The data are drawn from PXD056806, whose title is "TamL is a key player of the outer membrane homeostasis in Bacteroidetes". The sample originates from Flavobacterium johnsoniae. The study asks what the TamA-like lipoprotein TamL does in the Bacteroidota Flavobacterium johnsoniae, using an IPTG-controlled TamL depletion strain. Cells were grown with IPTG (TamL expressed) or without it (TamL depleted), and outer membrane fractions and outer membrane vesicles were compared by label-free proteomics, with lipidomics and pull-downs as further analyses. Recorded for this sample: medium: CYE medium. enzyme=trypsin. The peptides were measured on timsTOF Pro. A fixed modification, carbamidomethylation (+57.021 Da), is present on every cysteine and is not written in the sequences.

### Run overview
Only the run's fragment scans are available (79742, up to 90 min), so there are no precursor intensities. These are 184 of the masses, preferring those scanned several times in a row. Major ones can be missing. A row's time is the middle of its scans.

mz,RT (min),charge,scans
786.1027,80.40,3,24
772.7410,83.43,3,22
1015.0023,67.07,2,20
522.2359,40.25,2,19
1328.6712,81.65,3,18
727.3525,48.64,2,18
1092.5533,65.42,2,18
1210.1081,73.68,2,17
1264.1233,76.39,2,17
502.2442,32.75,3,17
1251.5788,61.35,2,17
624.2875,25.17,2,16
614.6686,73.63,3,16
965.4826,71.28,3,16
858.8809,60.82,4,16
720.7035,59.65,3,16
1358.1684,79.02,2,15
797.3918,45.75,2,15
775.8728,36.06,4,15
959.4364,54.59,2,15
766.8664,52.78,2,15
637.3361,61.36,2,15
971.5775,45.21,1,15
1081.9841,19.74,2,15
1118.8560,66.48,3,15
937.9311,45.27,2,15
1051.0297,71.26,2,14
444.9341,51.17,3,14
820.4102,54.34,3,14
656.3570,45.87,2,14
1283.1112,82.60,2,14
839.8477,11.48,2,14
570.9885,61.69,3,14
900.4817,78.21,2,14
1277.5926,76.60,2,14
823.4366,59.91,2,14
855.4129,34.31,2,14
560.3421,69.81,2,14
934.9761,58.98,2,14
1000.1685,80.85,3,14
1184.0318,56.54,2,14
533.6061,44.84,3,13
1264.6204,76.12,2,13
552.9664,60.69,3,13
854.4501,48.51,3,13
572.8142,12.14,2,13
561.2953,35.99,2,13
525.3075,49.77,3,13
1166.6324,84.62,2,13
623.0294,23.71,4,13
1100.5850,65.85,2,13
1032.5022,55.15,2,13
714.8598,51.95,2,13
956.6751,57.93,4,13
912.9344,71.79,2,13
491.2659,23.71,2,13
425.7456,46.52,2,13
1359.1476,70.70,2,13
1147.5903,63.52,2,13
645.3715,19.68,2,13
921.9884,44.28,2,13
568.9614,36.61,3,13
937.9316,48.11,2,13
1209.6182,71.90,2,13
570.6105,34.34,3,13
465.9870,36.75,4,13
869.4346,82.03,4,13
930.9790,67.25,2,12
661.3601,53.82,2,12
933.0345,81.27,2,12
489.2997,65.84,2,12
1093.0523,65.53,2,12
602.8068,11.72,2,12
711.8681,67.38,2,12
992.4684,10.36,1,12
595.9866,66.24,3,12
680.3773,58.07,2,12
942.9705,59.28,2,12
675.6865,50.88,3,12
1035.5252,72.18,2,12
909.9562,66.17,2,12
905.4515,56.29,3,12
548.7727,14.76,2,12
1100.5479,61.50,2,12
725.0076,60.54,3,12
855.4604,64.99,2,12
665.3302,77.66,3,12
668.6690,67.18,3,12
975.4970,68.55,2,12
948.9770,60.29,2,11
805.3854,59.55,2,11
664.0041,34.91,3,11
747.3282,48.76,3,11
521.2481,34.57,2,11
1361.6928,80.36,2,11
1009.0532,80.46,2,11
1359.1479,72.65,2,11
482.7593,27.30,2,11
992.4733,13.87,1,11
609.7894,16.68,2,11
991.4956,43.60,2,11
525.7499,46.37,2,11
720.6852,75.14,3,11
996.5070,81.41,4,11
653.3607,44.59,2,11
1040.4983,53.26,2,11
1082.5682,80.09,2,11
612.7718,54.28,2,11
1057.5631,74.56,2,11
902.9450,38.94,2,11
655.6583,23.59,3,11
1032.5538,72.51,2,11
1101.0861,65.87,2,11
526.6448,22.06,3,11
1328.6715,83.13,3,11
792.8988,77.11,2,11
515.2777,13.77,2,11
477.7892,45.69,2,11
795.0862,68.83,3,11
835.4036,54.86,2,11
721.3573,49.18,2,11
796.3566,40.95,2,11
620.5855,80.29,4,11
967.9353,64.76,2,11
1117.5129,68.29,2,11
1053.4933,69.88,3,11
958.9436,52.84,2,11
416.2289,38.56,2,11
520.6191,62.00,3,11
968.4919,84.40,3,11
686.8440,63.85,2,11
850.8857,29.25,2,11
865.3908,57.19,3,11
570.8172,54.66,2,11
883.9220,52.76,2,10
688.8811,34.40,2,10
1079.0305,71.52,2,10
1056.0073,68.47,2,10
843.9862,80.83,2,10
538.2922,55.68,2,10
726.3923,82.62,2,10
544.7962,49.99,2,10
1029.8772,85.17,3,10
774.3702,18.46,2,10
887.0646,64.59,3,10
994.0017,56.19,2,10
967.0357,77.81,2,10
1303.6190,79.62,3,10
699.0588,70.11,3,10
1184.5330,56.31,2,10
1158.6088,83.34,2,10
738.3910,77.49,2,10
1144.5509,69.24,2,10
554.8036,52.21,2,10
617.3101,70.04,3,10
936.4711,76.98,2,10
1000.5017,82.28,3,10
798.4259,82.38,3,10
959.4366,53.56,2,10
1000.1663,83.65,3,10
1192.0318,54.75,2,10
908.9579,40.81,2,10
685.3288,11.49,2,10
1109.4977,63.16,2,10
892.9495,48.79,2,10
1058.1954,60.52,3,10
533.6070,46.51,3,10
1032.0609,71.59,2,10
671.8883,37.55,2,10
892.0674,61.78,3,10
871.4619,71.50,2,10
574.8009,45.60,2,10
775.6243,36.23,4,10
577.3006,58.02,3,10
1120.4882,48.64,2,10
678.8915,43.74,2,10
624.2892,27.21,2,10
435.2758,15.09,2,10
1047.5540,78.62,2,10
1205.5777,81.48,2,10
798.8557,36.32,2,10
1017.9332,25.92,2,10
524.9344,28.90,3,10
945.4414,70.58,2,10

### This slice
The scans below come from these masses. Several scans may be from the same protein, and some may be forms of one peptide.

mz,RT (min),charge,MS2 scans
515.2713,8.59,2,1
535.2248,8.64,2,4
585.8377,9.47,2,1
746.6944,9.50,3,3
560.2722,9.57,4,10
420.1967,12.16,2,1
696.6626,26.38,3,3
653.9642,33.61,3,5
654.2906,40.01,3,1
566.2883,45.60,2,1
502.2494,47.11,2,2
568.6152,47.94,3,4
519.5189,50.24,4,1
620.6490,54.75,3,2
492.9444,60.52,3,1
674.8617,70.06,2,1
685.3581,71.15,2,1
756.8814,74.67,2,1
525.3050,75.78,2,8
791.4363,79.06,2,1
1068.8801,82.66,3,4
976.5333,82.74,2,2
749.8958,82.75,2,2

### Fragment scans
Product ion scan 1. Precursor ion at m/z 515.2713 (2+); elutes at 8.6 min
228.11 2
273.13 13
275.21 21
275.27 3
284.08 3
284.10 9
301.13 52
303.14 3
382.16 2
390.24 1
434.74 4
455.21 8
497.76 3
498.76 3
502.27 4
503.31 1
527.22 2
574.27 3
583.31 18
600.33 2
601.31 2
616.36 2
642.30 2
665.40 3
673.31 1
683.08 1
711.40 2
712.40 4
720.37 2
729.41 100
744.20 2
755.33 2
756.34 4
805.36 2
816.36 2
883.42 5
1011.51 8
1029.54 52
Assignments: 273.13: a2, 275.21: y2, 301.13: b2, 390.24: y3, 455.21: PELD internal, 503.31: y4, 527.22: b4, 711.40: y6-H2O, 712.40: y6-NH3, 729.41: y6, 755.33: b6, 883.42: b7
Ranking:
  YHPELDKK (prob. 99%)
Protein: Magnesium chelatase subunit I (SAMN05444388_10792, A0A1M5QNE8)

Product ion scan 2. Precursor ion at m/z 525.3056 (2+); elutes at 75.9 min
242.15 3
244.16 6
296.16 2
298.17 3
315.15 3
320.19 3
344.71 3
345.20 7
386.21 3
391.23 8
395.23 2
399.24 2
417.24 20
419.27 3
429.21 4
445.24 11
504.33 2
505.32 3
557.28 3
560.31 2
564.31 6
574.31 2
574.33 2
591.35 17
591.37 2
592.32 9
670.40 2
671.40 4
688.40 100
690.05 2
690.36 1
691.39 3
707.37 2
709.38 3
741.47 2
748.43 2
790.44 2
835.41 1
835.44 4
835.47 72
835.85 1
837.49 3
Assignments: 244.16: y2, 298.17: PSL internal, 344.71: y6²⁺, 391.23: y3, 445.24: LFPS internal, 591.35: y5, 670.40: y6-H2O, 688.40: y6, 835.47: y7
Ranking:
  TLFPSLFPK (prob. 99%)
Protein: Magnesium chelatase subunit I (SAMN05444388_10792, A0A1M5QNE8)

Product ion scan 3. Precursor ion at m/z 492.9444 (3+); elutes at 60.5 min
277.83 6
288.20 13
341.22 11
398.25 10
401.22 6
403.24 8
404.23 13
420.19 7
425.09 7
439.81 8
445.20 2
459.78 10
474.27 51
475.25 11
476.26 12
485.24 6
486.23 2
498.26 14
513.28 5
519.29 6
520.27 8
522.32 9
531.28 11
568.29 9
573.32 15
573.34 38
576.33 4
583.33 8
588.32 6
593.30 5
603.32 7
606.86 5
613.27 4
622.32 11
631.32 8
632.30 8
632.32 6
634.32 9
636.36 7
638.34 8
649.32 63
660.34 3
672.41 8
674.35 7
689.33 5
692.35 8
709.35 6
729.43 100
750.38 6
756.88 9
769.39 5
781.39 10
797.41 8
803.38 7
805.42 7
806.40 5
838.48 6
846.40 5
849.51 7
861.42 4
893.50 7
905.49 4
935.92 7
Assignments: 288.20: y2, 403.24: y3, 420.19: TGFN internal, 474.27: y4, 573.34: y5, 631.32: b6-H2O, 632.30: b6-NH3, 649.32: b6, 672.41: y6, 729.43: y7, 805.42: b8
Ranking:
  KTTGFNVGVVADLR (prob. 99%)
Protein: Probable protein-translocating porin PorT (SAMN05444388_101475, A0A1M6QV27)

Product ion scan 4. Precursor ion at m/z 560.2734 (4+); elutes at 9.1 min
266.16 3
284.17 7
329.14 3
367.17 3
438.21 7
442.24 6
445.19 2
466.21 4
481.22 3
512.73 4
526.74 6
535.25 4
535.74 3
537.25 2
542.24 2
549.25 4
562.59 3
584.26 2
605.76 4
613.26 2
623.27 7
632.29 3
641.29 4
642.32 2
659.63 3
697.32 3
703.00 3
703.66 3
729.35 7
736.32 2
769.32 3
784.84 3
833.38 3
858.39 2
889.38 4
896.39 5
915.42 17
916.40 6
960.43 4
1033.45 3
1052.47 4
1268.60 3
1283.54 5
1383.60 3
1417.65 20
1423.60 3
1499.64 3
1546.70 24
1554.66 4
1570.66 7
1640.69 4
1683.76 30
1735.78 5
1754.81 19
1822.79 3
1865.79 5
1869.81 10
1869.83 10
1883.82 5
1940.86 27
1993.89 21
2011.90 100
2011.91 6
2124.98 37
Assignments: 266.16: y2-H2O, 284.17: y2, 329.14: AADA internal, 442.24: y4, 526.74: y10²⁺, 632.29: y13-H2O²⁺, 641.29: y13²⁺, 642.32: y6, 729.35: y7, 833.38: y17-H2O²⁺, 858.39: y8, 915.42: y9, 1052.47: y10, 1546.70: y16, 1683.76: y17, 1754.81: y18, 1869.83: y19, 1940.86: y20, 1993.89: y21-H2O, 2011.90: y21, 2124.98: y22
Ranking:
  ILAADAHGAHGTAHGESAEASHK (prob. 99%)
Protein: Quinol:cytochrome c oxidoreductase quinone-binding subunit 2 (SAMN05444388_101276, A0A1M6RC66)

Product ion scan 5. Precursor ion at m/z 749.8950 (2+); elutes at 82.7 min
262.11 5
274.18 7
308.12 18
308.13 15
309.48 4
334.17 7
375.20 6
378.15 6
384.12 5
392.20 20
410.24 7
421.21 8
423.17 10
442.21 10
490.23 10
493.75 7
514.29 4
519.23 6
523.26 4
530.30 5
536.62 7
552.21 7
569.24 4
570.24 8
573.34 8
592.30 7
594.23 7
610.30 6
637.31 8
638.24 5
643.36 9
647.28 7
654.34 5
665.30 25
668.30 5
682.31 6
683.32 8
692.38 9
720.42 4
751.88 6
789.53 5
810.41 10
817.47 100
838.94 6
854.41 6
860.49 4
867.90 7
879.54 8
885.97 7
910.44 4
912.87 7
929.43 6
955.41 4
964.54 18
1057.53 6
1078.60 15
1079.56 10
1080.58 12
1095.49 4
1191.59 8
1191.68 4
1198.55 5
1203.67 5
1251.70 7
Assignments: 274.18: y2, 308.12: b3, 334.17: GYL internal, 375.20: LNF internal, 421.21: b4, 573.34: y4, 643.36: PFWIV internal, 665.30: b6-NH3, 682.31: b6, 720.42: y5, 817.47: y6, 964.54: y7, 1078.60: y8, 1095.49: b9-NH3, 1191.68: y9
Ranking:
  SGYLNFPFWIVR (prob. 99%)
Protein: Quinol:cytochrome c oxidoreductase quinone-binding subunit 2 (SAMN05444388_101276, A0A1M6RC66)

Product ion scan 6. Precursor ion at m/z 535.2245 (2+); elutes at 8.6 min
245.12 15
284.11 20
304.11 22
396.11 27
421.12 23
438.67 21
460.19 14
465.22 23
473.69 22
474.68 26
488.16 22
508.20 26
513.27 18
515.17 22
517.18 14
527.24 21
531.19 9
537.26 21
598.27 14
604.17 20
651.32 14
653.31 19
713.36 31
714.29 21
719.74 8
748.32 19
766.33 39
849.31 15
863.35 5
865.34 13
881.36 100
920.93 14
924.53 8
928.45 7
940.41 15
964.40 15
Assignments: 304.11: b3, 515.17: b5-H2O, 537.26: y4, 651.32: y5, 748.32: y6-H2O, 766.33: y6, 863.35: y7-H2O, 881.36: y7, 964.40: y8-H2O
Ranking:
  STDDNFENK (prob. 99%)
Protein: Probable protein-translocating porin PorT (SAMN05444388_101475, A0A1M6QV27)

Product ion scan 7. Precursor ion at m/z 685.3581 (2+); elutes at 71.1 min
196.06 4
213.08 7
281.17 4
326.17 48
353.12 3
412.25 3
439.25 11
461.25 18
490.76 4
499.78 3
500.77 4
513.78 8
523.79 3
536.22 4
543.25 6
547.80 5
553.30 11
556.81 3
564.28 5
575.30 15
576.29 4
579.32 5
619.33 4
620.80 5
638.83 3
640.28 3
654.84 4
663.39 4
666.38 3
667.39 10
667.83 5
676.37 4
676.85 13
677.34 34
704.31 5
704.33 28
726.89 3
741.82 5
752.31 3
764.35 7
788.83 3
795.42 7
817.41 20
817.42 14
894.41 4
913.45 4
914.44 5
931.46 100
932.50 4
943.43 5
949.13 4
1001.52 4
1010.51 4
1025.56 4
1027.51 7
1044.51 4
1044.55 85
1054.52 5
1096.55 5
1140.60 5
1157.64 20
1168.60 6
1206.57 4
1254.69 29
Assignments: 213.08: b2, 326.17: b3, 439.25: b4, 461.25: y3, 543.25: LENW internal, 553.30: b5, 575.30: y4, 579.32: y9²⁺, 619.33: y10-NH3²⁺, 666.38: b6, 676.85: p-NH3²⁺, 704.33: y5, 795.42: b7, 817.42: y6, 913.45: y7-H2O, 914.44: y7-NH3, 931.46: y7, 1027.51: y8-NH3, 1044.55: y8, 1140.60: y9-NH3, 1157.64: y9, 1206.57: b10-NH3, 1254.69: y10
Ranking:
  DPIINLENWQK (prob. 99%)
Protein: Probable protein-translocating porin PorT (SAMN05444388_101475, A0A1M6QV27)

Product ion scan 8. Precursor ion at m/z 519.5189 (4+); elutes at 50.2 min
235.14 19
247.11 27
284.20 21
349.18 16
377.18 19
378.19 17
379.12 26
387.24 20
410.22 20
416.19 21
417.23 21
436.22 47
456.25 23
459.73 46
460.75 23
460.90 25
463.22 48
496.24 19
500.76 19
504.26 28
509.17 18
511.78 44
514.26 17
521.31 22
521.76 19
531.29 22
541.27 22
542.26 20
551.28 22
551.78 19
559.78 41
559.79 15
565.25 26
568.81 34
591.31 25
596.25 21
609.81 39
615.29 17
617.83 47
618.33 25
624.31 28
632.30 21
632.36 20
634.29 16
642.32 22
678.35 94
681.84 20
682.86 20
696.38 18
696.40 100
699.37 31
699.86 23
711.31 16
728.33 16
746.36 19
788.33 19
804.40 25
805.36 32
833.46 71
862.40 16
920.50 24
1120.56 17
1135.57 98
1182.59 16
Assignments: 377.18: YVN internal, 417.23: y7²⁺, 436.22: b4, 460.75: y8²⁺, 531.29: b5-H2O, 559.78: y10-NH3²⁺, 617.83: y11²⁺, 678.35: b6, 696.40: y6, 699.37: y12²⁺, 833.46: y7, 920.50: y8, 1135.57: y10
Ranking:
  SKGYLEYVNTSHIHDLAK (prob. 90%)
Protein: Quinol:cytochrome c oxidoreductase quinone-binding subunit 2 (SAMN05444388_101276, A0A1M6RC66)

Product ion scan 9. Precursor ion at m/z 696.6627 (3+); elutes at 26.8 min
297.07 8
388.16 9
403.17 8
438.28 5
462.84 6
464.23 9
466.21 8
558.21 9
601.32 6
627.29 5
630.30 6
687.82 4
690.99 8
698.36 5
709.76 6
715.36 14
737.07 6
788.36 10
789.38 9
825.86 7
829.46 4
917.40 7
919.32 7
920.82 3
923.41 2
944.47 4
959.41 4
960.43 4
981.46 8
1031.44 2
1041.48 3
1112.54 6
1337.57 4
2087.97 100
Assignments: 403.17: b3, 438.28: y3, 464.23: y7-NH3²⁺, 601.32: y4, 690.99: p-NH3³⁺, 715.36: b6, 825.86: b14²⁺, 829.46: y6, 923.41: y15²⁺, 944.47: y7, 959.41: b8, 1041.48: y8-NH3, 1112.54: y9-NH3, 2087.97: p
Ranking:
  KNCLAQDEANDDLYYKK (prob. 99%)
Protein: Quinol:cytochrome c oxidoreductase quinone-binding subunit 2 (SAMN05444388_101276, A0A1M6RC66)

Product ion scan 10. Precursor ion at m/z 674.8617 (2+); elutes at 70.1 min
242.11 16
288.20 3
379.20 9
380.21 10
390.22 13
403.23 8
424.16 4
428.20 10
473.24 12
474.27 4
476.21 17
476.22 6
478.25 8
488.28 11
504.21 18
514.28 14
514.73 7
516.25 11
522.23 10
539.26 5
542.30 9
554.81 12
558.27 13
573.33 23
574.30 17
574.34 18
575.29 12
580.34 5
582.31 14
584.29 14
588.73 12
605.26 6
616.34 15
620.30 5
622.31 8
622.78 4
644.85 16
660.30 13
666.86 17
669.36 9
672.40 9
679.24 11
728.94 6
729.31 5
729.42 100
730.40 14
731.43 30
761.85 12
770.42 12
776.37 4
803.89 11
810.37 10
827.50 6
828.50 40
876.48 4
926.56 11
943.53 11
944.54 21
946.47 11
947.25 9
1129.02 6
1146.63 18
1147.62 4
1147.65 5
Compared with scan 3, this peptide measures about 128.10 Da lighter. Recurring here: scan 3's y2, y3, y4, y5, y6 and y7.
Assignments: 242.11: b3-H2O, 288.20: y2, 403.23: y3, 474.27: y4, 504.21: b5-NH3, 573.33: y5, 620.30: b6, 660.30: b7-NH3, 672.40: y6, 729.42: y7, 828.50: y8, 1146.63: y11
Ranking:
  TTGFNVGVVADLR (prob. 99%)
Protein: Probable protein-translocating porin PorT (SAMN05444388_101475, A0A1M6QV27)

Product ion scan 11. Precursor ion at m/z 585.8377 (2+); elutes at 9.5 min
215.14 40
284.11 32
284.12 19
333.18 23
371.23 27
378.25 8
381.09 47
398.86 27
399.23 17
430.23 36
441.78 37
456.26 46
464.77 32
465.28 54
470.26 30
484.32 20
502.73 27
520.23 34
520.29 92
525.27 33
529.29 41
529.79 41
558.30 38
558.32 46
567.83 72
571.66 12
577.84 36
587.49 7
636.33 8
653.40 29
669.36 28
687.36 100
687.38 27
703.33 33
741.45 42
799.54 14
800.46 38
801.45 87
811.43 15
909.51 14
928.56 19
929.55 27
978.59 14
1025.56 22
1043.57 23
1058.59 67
Assignments: 215.14: a2, 284.12: PGE internal, 333.18: y3, 371.23: b3, 430.23: y4, 456.26: y8-NH3²⁺, 464.77: y8²⁺, 484.32: b4, 520.29: y9-H2O²⁺, 529.29: y9²⁺, 529.79: y9²⁺ iso1, 558.32: y5, 669.36: y6-H2O, 687.36: y6, 741.45: b6, 800.46: y7, 928.56: y8
Ranking:
  IEKLEKPGEK (prob. 99%)
Protein: Magnesium chelatase subunit I (SAMN05444388_10792, A0A1M5QNE8)

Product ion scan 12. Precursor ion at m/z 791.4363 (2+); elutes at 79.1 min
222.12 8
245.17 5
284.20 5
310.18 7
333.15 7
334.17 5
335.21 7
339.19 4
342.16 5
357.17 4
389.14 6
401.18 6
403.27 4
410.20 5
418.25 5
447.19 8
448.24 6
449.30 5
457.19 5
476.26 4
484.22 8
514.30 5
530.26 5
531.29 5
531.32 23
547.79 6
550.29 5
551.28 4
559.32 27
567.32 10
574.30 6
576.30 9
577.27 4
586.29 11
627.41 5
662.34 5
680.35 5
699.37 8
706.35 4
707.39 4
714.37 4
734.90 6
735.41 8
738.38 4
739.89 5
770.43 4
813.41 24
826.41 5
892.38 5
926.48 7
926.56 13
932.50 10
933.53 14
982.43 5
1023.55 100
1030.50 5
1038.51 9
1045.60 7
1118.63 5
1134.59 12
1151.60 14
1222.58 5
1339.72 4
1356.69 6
Assignments: 284.20: b3, 310.18: y2, 333.15: GFQ internal, 559.32: b5, 576.30: y9²⁺, 586.29: y4, 699.37: y5, 734.90: y12²⁺, 813.41: y6, 926.48: y7, 1023.55: y8, 1134.59: y9-NH3, 1151.60: y9
Ranking:
  ILGFQPINIEFYK (prob. 99%)
Protein: Ribonuclease 3 (rnc, A0A1M6Q2R7)

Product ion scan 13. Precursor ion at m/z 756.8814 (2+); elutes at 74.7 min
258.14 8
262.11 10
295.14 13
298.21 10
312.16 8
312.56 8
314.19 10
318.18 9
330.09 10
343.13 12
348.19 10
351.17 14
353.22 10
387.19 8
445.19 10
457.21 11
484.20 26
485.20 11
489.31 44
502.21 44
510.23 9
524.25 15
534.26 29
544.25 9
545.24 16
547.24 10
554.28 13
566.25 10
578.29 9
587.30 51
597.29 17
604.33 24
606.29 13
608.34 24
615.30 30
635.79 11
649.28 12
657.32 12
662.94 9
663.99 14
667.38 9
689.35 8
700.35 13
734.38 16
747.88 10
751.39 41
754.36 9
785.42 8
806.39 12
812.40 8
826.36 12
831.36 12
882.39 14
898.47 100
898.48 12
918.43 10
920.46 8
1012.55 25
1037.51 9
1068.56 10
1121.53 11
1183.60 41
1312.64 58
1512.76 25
Assignments: 258.14: y2-NH3, 312.16: b3-H2O, 445.19: b4, 484.20: b5-H2O, 489.31: y4, 502.21: b5, 587.30: y5-NH3, 597.29: b6-H2O, 604.33: y5, 615.30: b6, 734.38: y6-NH3, 747.88: p-H2O²⁺, 751.39: y6, 898.47: y7, 1068.56: y9, 1183.60: y10, 1312.64: y11, 1512.76: p
Ranking:
  SLEDGIFFDTIQK (prob. 99%)
Protein: Ribonuclease 3 (rnc, A0A1M6Q2R7)

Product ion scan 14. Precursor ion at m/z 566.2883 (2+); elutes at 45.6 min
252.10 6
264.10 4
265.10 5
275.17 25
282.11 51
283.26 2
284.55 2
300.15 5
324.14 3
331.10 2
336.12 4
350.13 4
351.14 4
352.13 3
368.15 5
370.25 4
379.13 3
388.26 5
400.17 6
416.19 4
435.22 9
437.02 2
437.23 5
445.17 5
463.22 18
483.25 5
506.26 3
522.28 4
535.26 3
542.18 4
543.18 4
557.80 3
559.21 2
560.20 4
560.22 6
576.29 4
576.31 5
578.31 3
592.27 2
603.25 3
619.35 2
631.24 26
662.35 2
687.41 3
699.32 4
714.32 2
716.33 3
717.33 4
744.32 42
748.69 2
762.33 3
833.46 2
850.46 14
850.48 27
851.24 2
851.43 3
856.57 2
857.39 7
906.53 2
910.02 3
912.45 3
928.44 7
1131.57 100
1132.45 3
Assignments: 264.10: b3-H2O, 275.17: y3, 282.11: b3, 370.25: y4-H2O, 388.26: y4, 445.17: b4, 463.22: YDAI internal, 542.18: b5-H2O, 560.20: b5, 631.24: b6, 687.41: y7, 716.33: a7, 744.32: b7, 833.46: y8-NH3, 850.46: y8, 857.39: b8, 928.44: b9
Ranking:
  SPN[Ammonia-loss]YDAIIAGK (prob. 65%)
  other (prob. 35%)
Protein: Quinol:cytochrome c oxidoreductase quinone-binding subunit 2 (SAMN05444388_101276, A0A1M6RC66), if the peptide is right

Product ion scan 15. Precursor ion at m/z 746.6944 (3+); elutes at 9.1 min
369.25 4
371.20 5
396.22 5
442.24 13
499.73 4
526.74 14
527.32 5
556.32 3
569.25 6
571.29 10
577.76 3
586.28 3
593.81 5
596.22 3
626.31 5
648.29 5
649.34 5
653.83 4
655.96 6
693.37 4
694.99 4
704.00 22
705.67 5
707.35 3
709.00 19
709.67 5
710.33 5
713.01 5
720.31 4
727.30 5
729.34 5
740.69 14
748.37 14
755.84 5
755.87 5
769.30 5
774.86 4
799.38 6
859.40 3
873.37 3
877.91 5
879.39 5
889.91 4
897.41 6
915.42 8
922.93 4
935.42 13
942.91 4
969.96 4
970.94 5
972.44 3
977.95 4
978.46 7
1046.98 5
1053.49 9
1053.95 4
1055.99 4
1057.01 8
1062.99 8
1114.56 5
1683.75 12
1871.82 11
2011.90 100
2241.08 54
The same neutral mass as scan 4, in a different charge state and at about the same time. Shared peaks include that scan's y4, y7, y9, y10²⁺, y17 and y21.
Assignments: 369.25: b4, 371.20: y3, 442.24: y4, 526.74: y10²⁺, 571.29: y5, 593.81: b13²⁺, 709.00: y22³⁺, 729.34: y7, 740.69: p-H2O³⁺, 877.91: y18²⁺, 889.91: b19-H2O²⁺, 897.41: y9-H2O, 915.42: y9, 935.42: y19²⁺, 970.94: y20²⁺, 977.95: b21²⁺, 978.46: b21²⁺ iso1, 1062.99: y22²⁺, 1683.75: y17, 2011.90: y21
Ranking:
  ILAADAHGAHGTAHGESAEASHK (prob. 99%)
Protein: Quinol:cytochrome c oxidoreductase quinone-binding subunit 2 (SAMN05444388_101276, A0A1M6RC66)

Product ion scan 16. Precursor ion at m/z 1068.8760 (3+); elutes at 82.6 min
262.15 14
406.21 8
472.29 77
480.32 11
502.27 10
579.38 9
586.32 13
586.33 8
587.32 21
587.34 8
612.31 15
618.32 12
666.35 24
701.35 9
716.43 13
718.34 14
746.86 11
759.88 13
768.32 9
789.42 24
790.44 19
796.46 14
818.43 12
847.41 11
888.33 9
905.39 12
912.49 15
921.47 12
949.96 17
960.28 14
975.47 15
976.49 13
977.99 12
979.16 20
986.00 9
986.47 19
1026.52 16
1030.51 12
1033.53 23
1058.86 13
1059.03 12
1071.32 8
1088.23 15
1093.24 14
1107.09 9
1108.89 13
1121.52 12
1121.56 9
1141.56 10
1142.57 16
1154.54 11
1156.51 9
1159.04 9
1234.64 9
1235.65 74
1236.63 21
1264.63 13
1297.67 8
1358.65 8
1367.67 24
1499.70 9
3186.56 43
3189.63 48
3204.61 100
Assignments: 472.29: y4, 502.27: PFVTG internal, 586.33: y5, 618.32: y11-H2O²⁺, 666.35: b11²⁺, 789.42: b13²⁺, 796.46: y7, 976.49: b17²⁺, 986.00: y18²⁺, 1026.52: y9, 1033.53: y19-H2O²⁺, 1121.56: b9, 1234.64: b10, 1235.65: y11-H2O, 1236.63: y11-NH3, 1358.65: b24-NH3²⁺, 3204.61: p
Ranking:
  KMVELLDEYIPFVTGSEINDDPLNPISR (prob. 90%)
Protein: Magnesium chelatase subunit I (SAMN05444388_10792, A0A1M5QNE8)

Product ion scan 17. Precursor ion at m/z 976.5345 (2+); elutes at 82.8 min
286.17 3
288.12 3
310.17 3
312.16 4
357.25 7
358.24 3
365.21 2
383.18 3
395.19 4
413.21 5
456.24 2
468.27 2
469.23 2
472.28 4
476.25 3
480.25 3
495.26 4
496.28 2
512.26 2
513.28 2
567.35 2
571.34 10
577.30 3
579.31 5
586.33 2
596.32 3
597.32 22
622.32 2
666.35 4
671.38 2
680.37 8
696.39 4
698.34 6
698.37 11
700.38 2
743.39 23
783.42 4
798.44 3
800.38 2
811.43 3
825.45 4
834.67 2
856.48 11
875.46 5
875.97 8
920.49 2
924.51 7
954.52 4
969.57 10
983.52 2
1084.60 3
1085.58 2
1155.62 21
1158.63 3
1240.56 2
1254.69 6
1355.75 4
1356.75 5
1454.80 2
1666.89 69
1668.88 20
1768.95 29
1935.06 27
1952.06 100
Assignments: 286.17: b3, 357.25: y3, 365.21: b4-H2O, 472.28: y4, 480.25: b5-H2O, 571.34: y5, 579.31: b6-H2O, 597.32: b6, 680.37: b7-H2O, 698.37: b7, 743.39: y7, 856.48: y8, 875.46: y17-H2O²⁺, 875.97: y17-NH3²⁺, 969.57: y9, 983.52: b10, 1084.60: y10, 1155.62: y11, 1254.69: y12, 1355.75: y13, 1356.75: y13 iso1, 1454.80: y14, 1666.89: y16, 1952.06: p
Ranking:
  LATPDVTVADLIGDVDPIK (prob. 99%)
Protein: Magnesium chelatase subunit I (SAMN05444388_10792, A0A1M5QNE8)

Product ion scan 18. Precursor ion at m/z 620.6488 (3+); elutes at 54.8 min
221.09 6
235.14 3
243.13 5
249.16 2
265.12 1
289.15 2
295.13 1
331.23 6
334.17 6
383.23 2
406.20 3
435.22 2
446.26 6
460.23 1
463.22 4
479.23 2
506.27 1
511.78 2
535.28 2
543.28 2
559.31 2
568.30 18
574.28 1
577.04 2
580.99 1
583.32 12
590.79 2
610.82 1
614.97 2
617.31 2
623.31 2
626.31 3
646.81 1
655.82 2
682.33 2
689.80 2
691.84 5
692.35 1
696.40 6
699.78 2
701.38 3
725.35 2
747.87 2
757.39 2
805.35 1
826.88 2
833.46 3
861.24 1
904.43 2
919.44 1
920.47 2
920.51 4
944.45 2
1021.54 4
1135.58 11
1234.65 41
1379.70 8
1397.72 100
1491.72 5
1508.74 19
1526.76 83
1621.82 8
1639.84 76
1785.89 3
Against scan 8, the neutral mass is about 215.12 Da lighter. Recurring here: that scan's y6, y7, y8 and y10. Shifted by that mass: scan 8's b4 to 221.09 (b2 here), b6 to 463.22 (b4 here).
Assignments: 221.09: b2, 243.13: LE internal, 331.23: y3, 334.17: b3, 406.20: YLE internal, 446.26: y4, 463.22: b4, 568.30: y10²⁺, 583.32: y5, 614.97: p-NH3³⁺, 696.40: y6, 725.35: b6, 833.46: y7, 920.51: y8, 1021.54: y9, 1135.58: y10, 1234.65: y11, 1379.70: y12-H2O, 1397.72: y12, 1508.74: y13-H2O, 1526.76: y13, 1621.82: y14-H2O, 1639.84: y14, 1785.89: y15-NH3
Ranking:
  GYLEYVNTSHIHDLAK (prob. 99%)
Protein: Quinol:cytochrome c oxidoreductase quinone-binding subunit 2 (SAMN05444388_101276, A0A1M6RC66)

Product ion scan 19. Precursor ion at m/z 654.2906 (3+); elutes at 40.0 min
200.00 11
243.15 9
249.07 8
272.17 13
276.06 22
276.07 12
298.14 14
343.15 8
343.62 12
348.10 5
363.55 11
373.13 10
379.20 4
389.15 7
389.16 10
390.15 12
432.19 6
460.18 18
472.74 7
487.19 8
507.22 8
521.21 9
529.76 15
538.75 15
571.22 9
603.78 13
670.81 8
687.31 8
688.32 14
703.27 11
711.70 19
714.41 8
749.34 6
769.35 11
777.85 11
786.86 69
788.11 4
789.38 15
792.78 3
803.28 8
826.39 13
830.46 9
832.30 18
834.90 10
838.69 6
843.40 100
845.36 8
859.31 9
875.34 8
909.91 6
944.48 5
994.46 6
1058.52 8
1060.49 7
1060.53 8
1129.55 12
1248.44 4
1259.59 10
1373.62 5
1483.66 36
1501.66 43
Assignments: 276.06: b2, 373.13: QDE internal, 389.15: b3, 432.19: a4, 460.18: b4, 472.74: y7²⁺, 529.76: y8²⁺, 571.22: b5-NH3, 687.31: y11²⁺, 703.27: b6, 714.41: y5, 777.85: y13-H2O²⁺, 786.86: y13²⁺, 832.30: b7, 834.90: y14-NH3²⁺, 843.40: y14²⁺, 944.48: y7, 1058.52: y8, 1129.55: y9, 1373.62: y11, 1483.66: y12-H2O, 1501.66: y12
Ranking:
  N[Deamidated]CLAQDEANDDLYYKK (prob. 99%)
Protein: Quinol:cytochrome c oxidoreductase quinone-binding subunit 2 (SAMN05444388_101276, A0A1M6RC66)

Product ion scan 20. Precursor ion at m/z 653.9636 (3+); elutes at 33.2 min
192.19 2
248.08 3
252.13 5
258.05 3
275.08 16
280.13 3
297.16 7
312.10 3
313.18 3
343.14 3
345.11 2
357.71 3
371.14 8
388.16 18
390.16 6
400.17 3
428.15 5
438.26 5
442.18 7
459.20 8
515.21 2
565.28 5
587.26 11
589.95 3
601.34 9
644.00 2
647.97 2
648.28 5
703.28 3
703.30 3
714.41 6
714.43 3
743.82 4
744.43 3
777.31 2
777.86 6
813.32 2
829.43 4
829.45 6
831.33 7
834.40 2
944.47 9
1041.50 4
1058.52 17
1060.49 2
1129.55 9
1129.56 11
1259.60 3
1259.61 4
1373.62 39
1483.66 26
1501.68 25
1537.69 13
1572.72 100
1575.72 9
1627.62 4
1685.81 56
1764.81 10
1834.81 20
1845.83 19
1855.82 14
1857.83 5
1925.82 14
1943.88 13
Against scan 19, this peptide measures about 0.98 Da lighter. The peaks in common include scan 19's y5, y7, y8, y9, y11 and y12. Moved by the same mass: that scan's b2 to 275.08, b3 to 388.16, b4 to 459.20, b7 to 831.33.
Assignments: 258.05: b2-NH3, 275.08: b2, 345.11: NDD internal, 357.71: y5²⁺, 371.14: b3-NH3, 388.16: b3, 442.18: b4-NH3, 459.20: b4, 565.28: y9²⁺, 587.26: b5, 601.34: y4, 648.28: p-NH3³⁺, 714.41: y5, 777.86: y13-H2O²⁺, 813.32: b7-H2O, 829.45: y6, 831.33: b7, 834.40: y14-H2O²⁺, 944.47: y7, 1041.50: y8-NH3, 1058.52: y8, 1129.55: y9, 1373.62: y11, 1483.66: y12-H2O, 1501.68: y12, 1572.72: y13, 1685.81: y14, 1845.83: y15
Ranking:
  NCLAQDEANDDLYYKK (prob. 99%)
Protein: Quinol:cytochrome c oxidoreductase quinone-binding subunit 2 (SAMN05444388_101276, A0A1M6RC66)

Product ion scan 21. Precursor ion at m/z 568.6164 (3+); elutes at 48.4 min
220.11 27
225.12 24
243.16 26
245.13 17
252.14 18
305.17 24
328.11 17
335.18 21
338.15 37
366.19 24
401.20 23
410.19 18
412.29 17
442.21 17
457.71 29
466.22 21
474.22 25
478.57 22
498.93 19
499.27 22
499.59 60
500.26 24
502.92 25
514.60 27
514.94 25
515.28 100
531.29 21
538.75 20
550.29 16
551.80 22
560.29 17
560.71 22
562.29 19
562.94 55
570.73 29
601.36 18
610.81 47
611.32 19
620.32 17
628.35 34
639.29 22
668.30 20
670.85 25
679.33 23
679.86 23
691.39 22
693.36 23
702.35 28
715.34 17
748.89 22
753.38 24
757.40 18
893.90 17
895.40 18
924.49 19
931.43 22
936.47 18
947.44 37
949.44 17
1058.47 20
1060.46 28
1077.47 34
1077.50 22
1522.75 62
Assignments: 243.16: a2, 366.19: y5²⁺, 474.22: y7²⁺, 478.57: y11³⁺, 500.26: SKHF internal, 515.28: b4, 538.75: y8²⁺, 562.94: p-NH3³⁺, 610.81: b10-H2O²⁺, 628.35: b5, 693.36: b11²⁺, 753.38: b12-NH3²⁺, 757.40: b6, 947.44: y7, 1058.47: y8-H2O, 1522.75: b12
Ranking:
  RNPFIEESKHFHY (prob. 99%)
Protein: Quinol:cytochrome c oxidoreductase quinone-binding subunit 2 (SAMN05444388_101276, A0A1M6RC66)

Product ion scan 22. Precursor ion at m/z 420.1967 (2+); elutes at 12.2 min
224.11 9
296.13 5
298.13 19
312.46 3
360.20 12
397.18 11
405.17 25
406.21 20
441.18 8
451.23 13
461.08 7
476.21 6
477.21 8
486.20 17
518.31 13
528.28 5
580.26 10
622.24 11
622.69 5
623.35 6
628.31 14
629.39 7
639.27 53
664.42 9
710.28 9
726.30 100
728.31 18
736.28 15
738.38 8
Assignments: 405.17: y3, 476.21: y4, 622.24: y5-NH3, 639.27: y5, 726.30: y6
Ranking:
  LSYADDR (prob. 99%)
Protein: Magnesium chelatase subunit I (SAMN05444388_10792, A0A1M5QNE8)

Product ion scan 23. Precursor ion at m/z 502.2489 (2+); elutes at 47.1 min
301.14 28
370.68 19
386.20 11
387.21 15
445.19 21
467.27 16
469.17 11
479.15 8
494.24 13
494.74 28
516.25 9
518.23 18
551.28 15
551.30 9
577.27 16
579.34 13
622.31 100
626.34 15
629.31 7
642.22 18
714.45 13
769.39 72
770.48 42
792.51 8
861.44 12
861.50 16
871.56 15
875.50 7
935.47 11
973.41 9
Assignments: 386.20: y3-H2O, 494.24: FAFQ internal, 551.28: y4, 622.31: y5, 769.39: y6
Ranking:
  AYFAFQEK (prob. 90%)
Protein: Ribonuclease 3 (rnc, A0A1M6Q2R7)

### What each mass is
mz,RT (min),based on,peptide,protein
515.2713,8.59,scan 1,YHPELDKK,Magnesium chelatase subunit I (A0A1M5QNE8)
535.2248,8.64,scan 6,STDDNFENK,Probable protein-translocating porin PorT (A0A1M6QV27)
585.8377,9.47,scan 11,IEKLEKPGEK,Magnesium chelatase subunit I (A0A1M5QNE8)
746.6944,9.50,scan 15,ILAADAHGAHGTAHGESAEASHK,Quinol:cytochrome c oxidoreductase quinone-binding subunit 2 (A0A1M6RC66)
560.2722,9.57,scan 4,ILAADAHGAHGTAHGESAEASHK,Quinol:cytochrome c oxidoreductase quinone-binding subunit 2 (A0A1M6RC66)
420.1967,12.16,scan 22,LSYADDR,Magnesium chelatase subunit I (A0A1M5QNE8)
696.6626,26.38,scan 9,KNCLAQDEANDDLYYKK,Quinol:cytochrome c oxidoreductase quinone-binding subunit 2 (A0A1M6RC66)
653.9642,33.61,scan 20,NCLAQDEANDDLYYKK,Quinol:cytochrome c oxidoreductase quinone-binding subunit 2 (A0A1M6RC66)
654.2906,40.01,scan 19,N[Deamidated]CLAQDEANDDLYYKK,Quinol:cytochrome c oxidoreductase quinone-binding subunit 2 (A0A1M6RC66)
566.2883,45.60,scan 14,SPN[Ammonia-loss]YDAIIAGK (uncertain),"Quinol:cytochrome c oxidoreductase quinone-binding subunit 2 (A0A1M6RC66), if the peptide is right"
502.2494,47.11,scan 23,AYFAFQEK,rnc
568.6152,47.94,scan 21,RNPFIEESKHFHY,Quinol:cytochrome c oxidoreductase quinone-binding subunit 2 (A0A1M6RC66)
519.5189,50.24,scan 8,SKGYLEYVNTSHIHDLAK,Quinol:cytochrome c oxidoreductase quinone-binding subunit 2 (A0A1M6RC66)
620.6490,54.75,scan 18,GYLEYVNTSHIHDLAK,Quinol:cytochrome c oxidoreductase quinone-binding subunit 2 (A0A1M6RC66)
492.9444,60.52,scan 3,KTTGFNVGVVADLR,Probable protein-translocating porin PorT (A0A1M6QV27)
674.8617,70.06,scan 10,TTGFNVGVVADLR,Probable protein-translocating porin PorT (A0A1M6QV27)
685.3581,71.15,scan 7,DPIINLENWQK,Probable protein-translocating porin PorT (A0A1M6QV27)
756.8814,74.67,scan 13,SLEDGIFFDTIQK,rnc
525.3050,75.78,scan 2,TLFPSLFPK,Magnesium chelatase subunit I (A0A1M5QNE8)
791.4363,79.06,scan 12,ILGFQPINIEFYK,rnc
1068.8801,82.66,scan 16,KMVELLDEYIPFVTGSEINDDPLNPISR,Magnesium chelatase subunit I (A0A1M5QNE8)
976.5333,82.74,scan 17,LATPDVTVADLIGDVDPIK,Magnesium chelatase subunit I (A0A1M5QNE8)
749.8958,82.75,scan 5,SGYLNFPFWIVR,Quinol:cytochrome c oxidoreductase quinone-binding subunit 2 (A0A1M6RC66)

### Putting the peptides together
- Scans 1, 2, 11, 16, 17 and 22: 6 peptides of Magnesium chelatase subunit I (SAMN05444388_10792, A0A1M5QNE8). These scans cover residues 81-108, 136-154, 160-166, 377-395 and 439-446 of its 487 residues.
- Scans 3, 6, 7 and 10: 4 peptides of Probable protein-translocating porin PorT (SAMN05444388_101475, A0A1M6QV27). These scans cover residues 28-38, 70-83 and 159-167 of its 237 residues.
- Scans 4, 5, 8, 9, 15, 18, 19, 20 and 21: 7 peptides of Quinol:cytochrome c oxidoreductase quinone-binding subunit 2 (SAMN05444388_101276, A0A1M6RC66). These scans cover residues 40-62, 198-209, 226-242, 303-320 and 452-464 of its 464 residues. Scan 14 may belong here too.
- Scans 12, 13 and 23: 3 peptides of Ribonuclease 3 (rnc, A0A1M6Q2R7). These scans cover residues 13-38 and 235-242 of its 246 residues.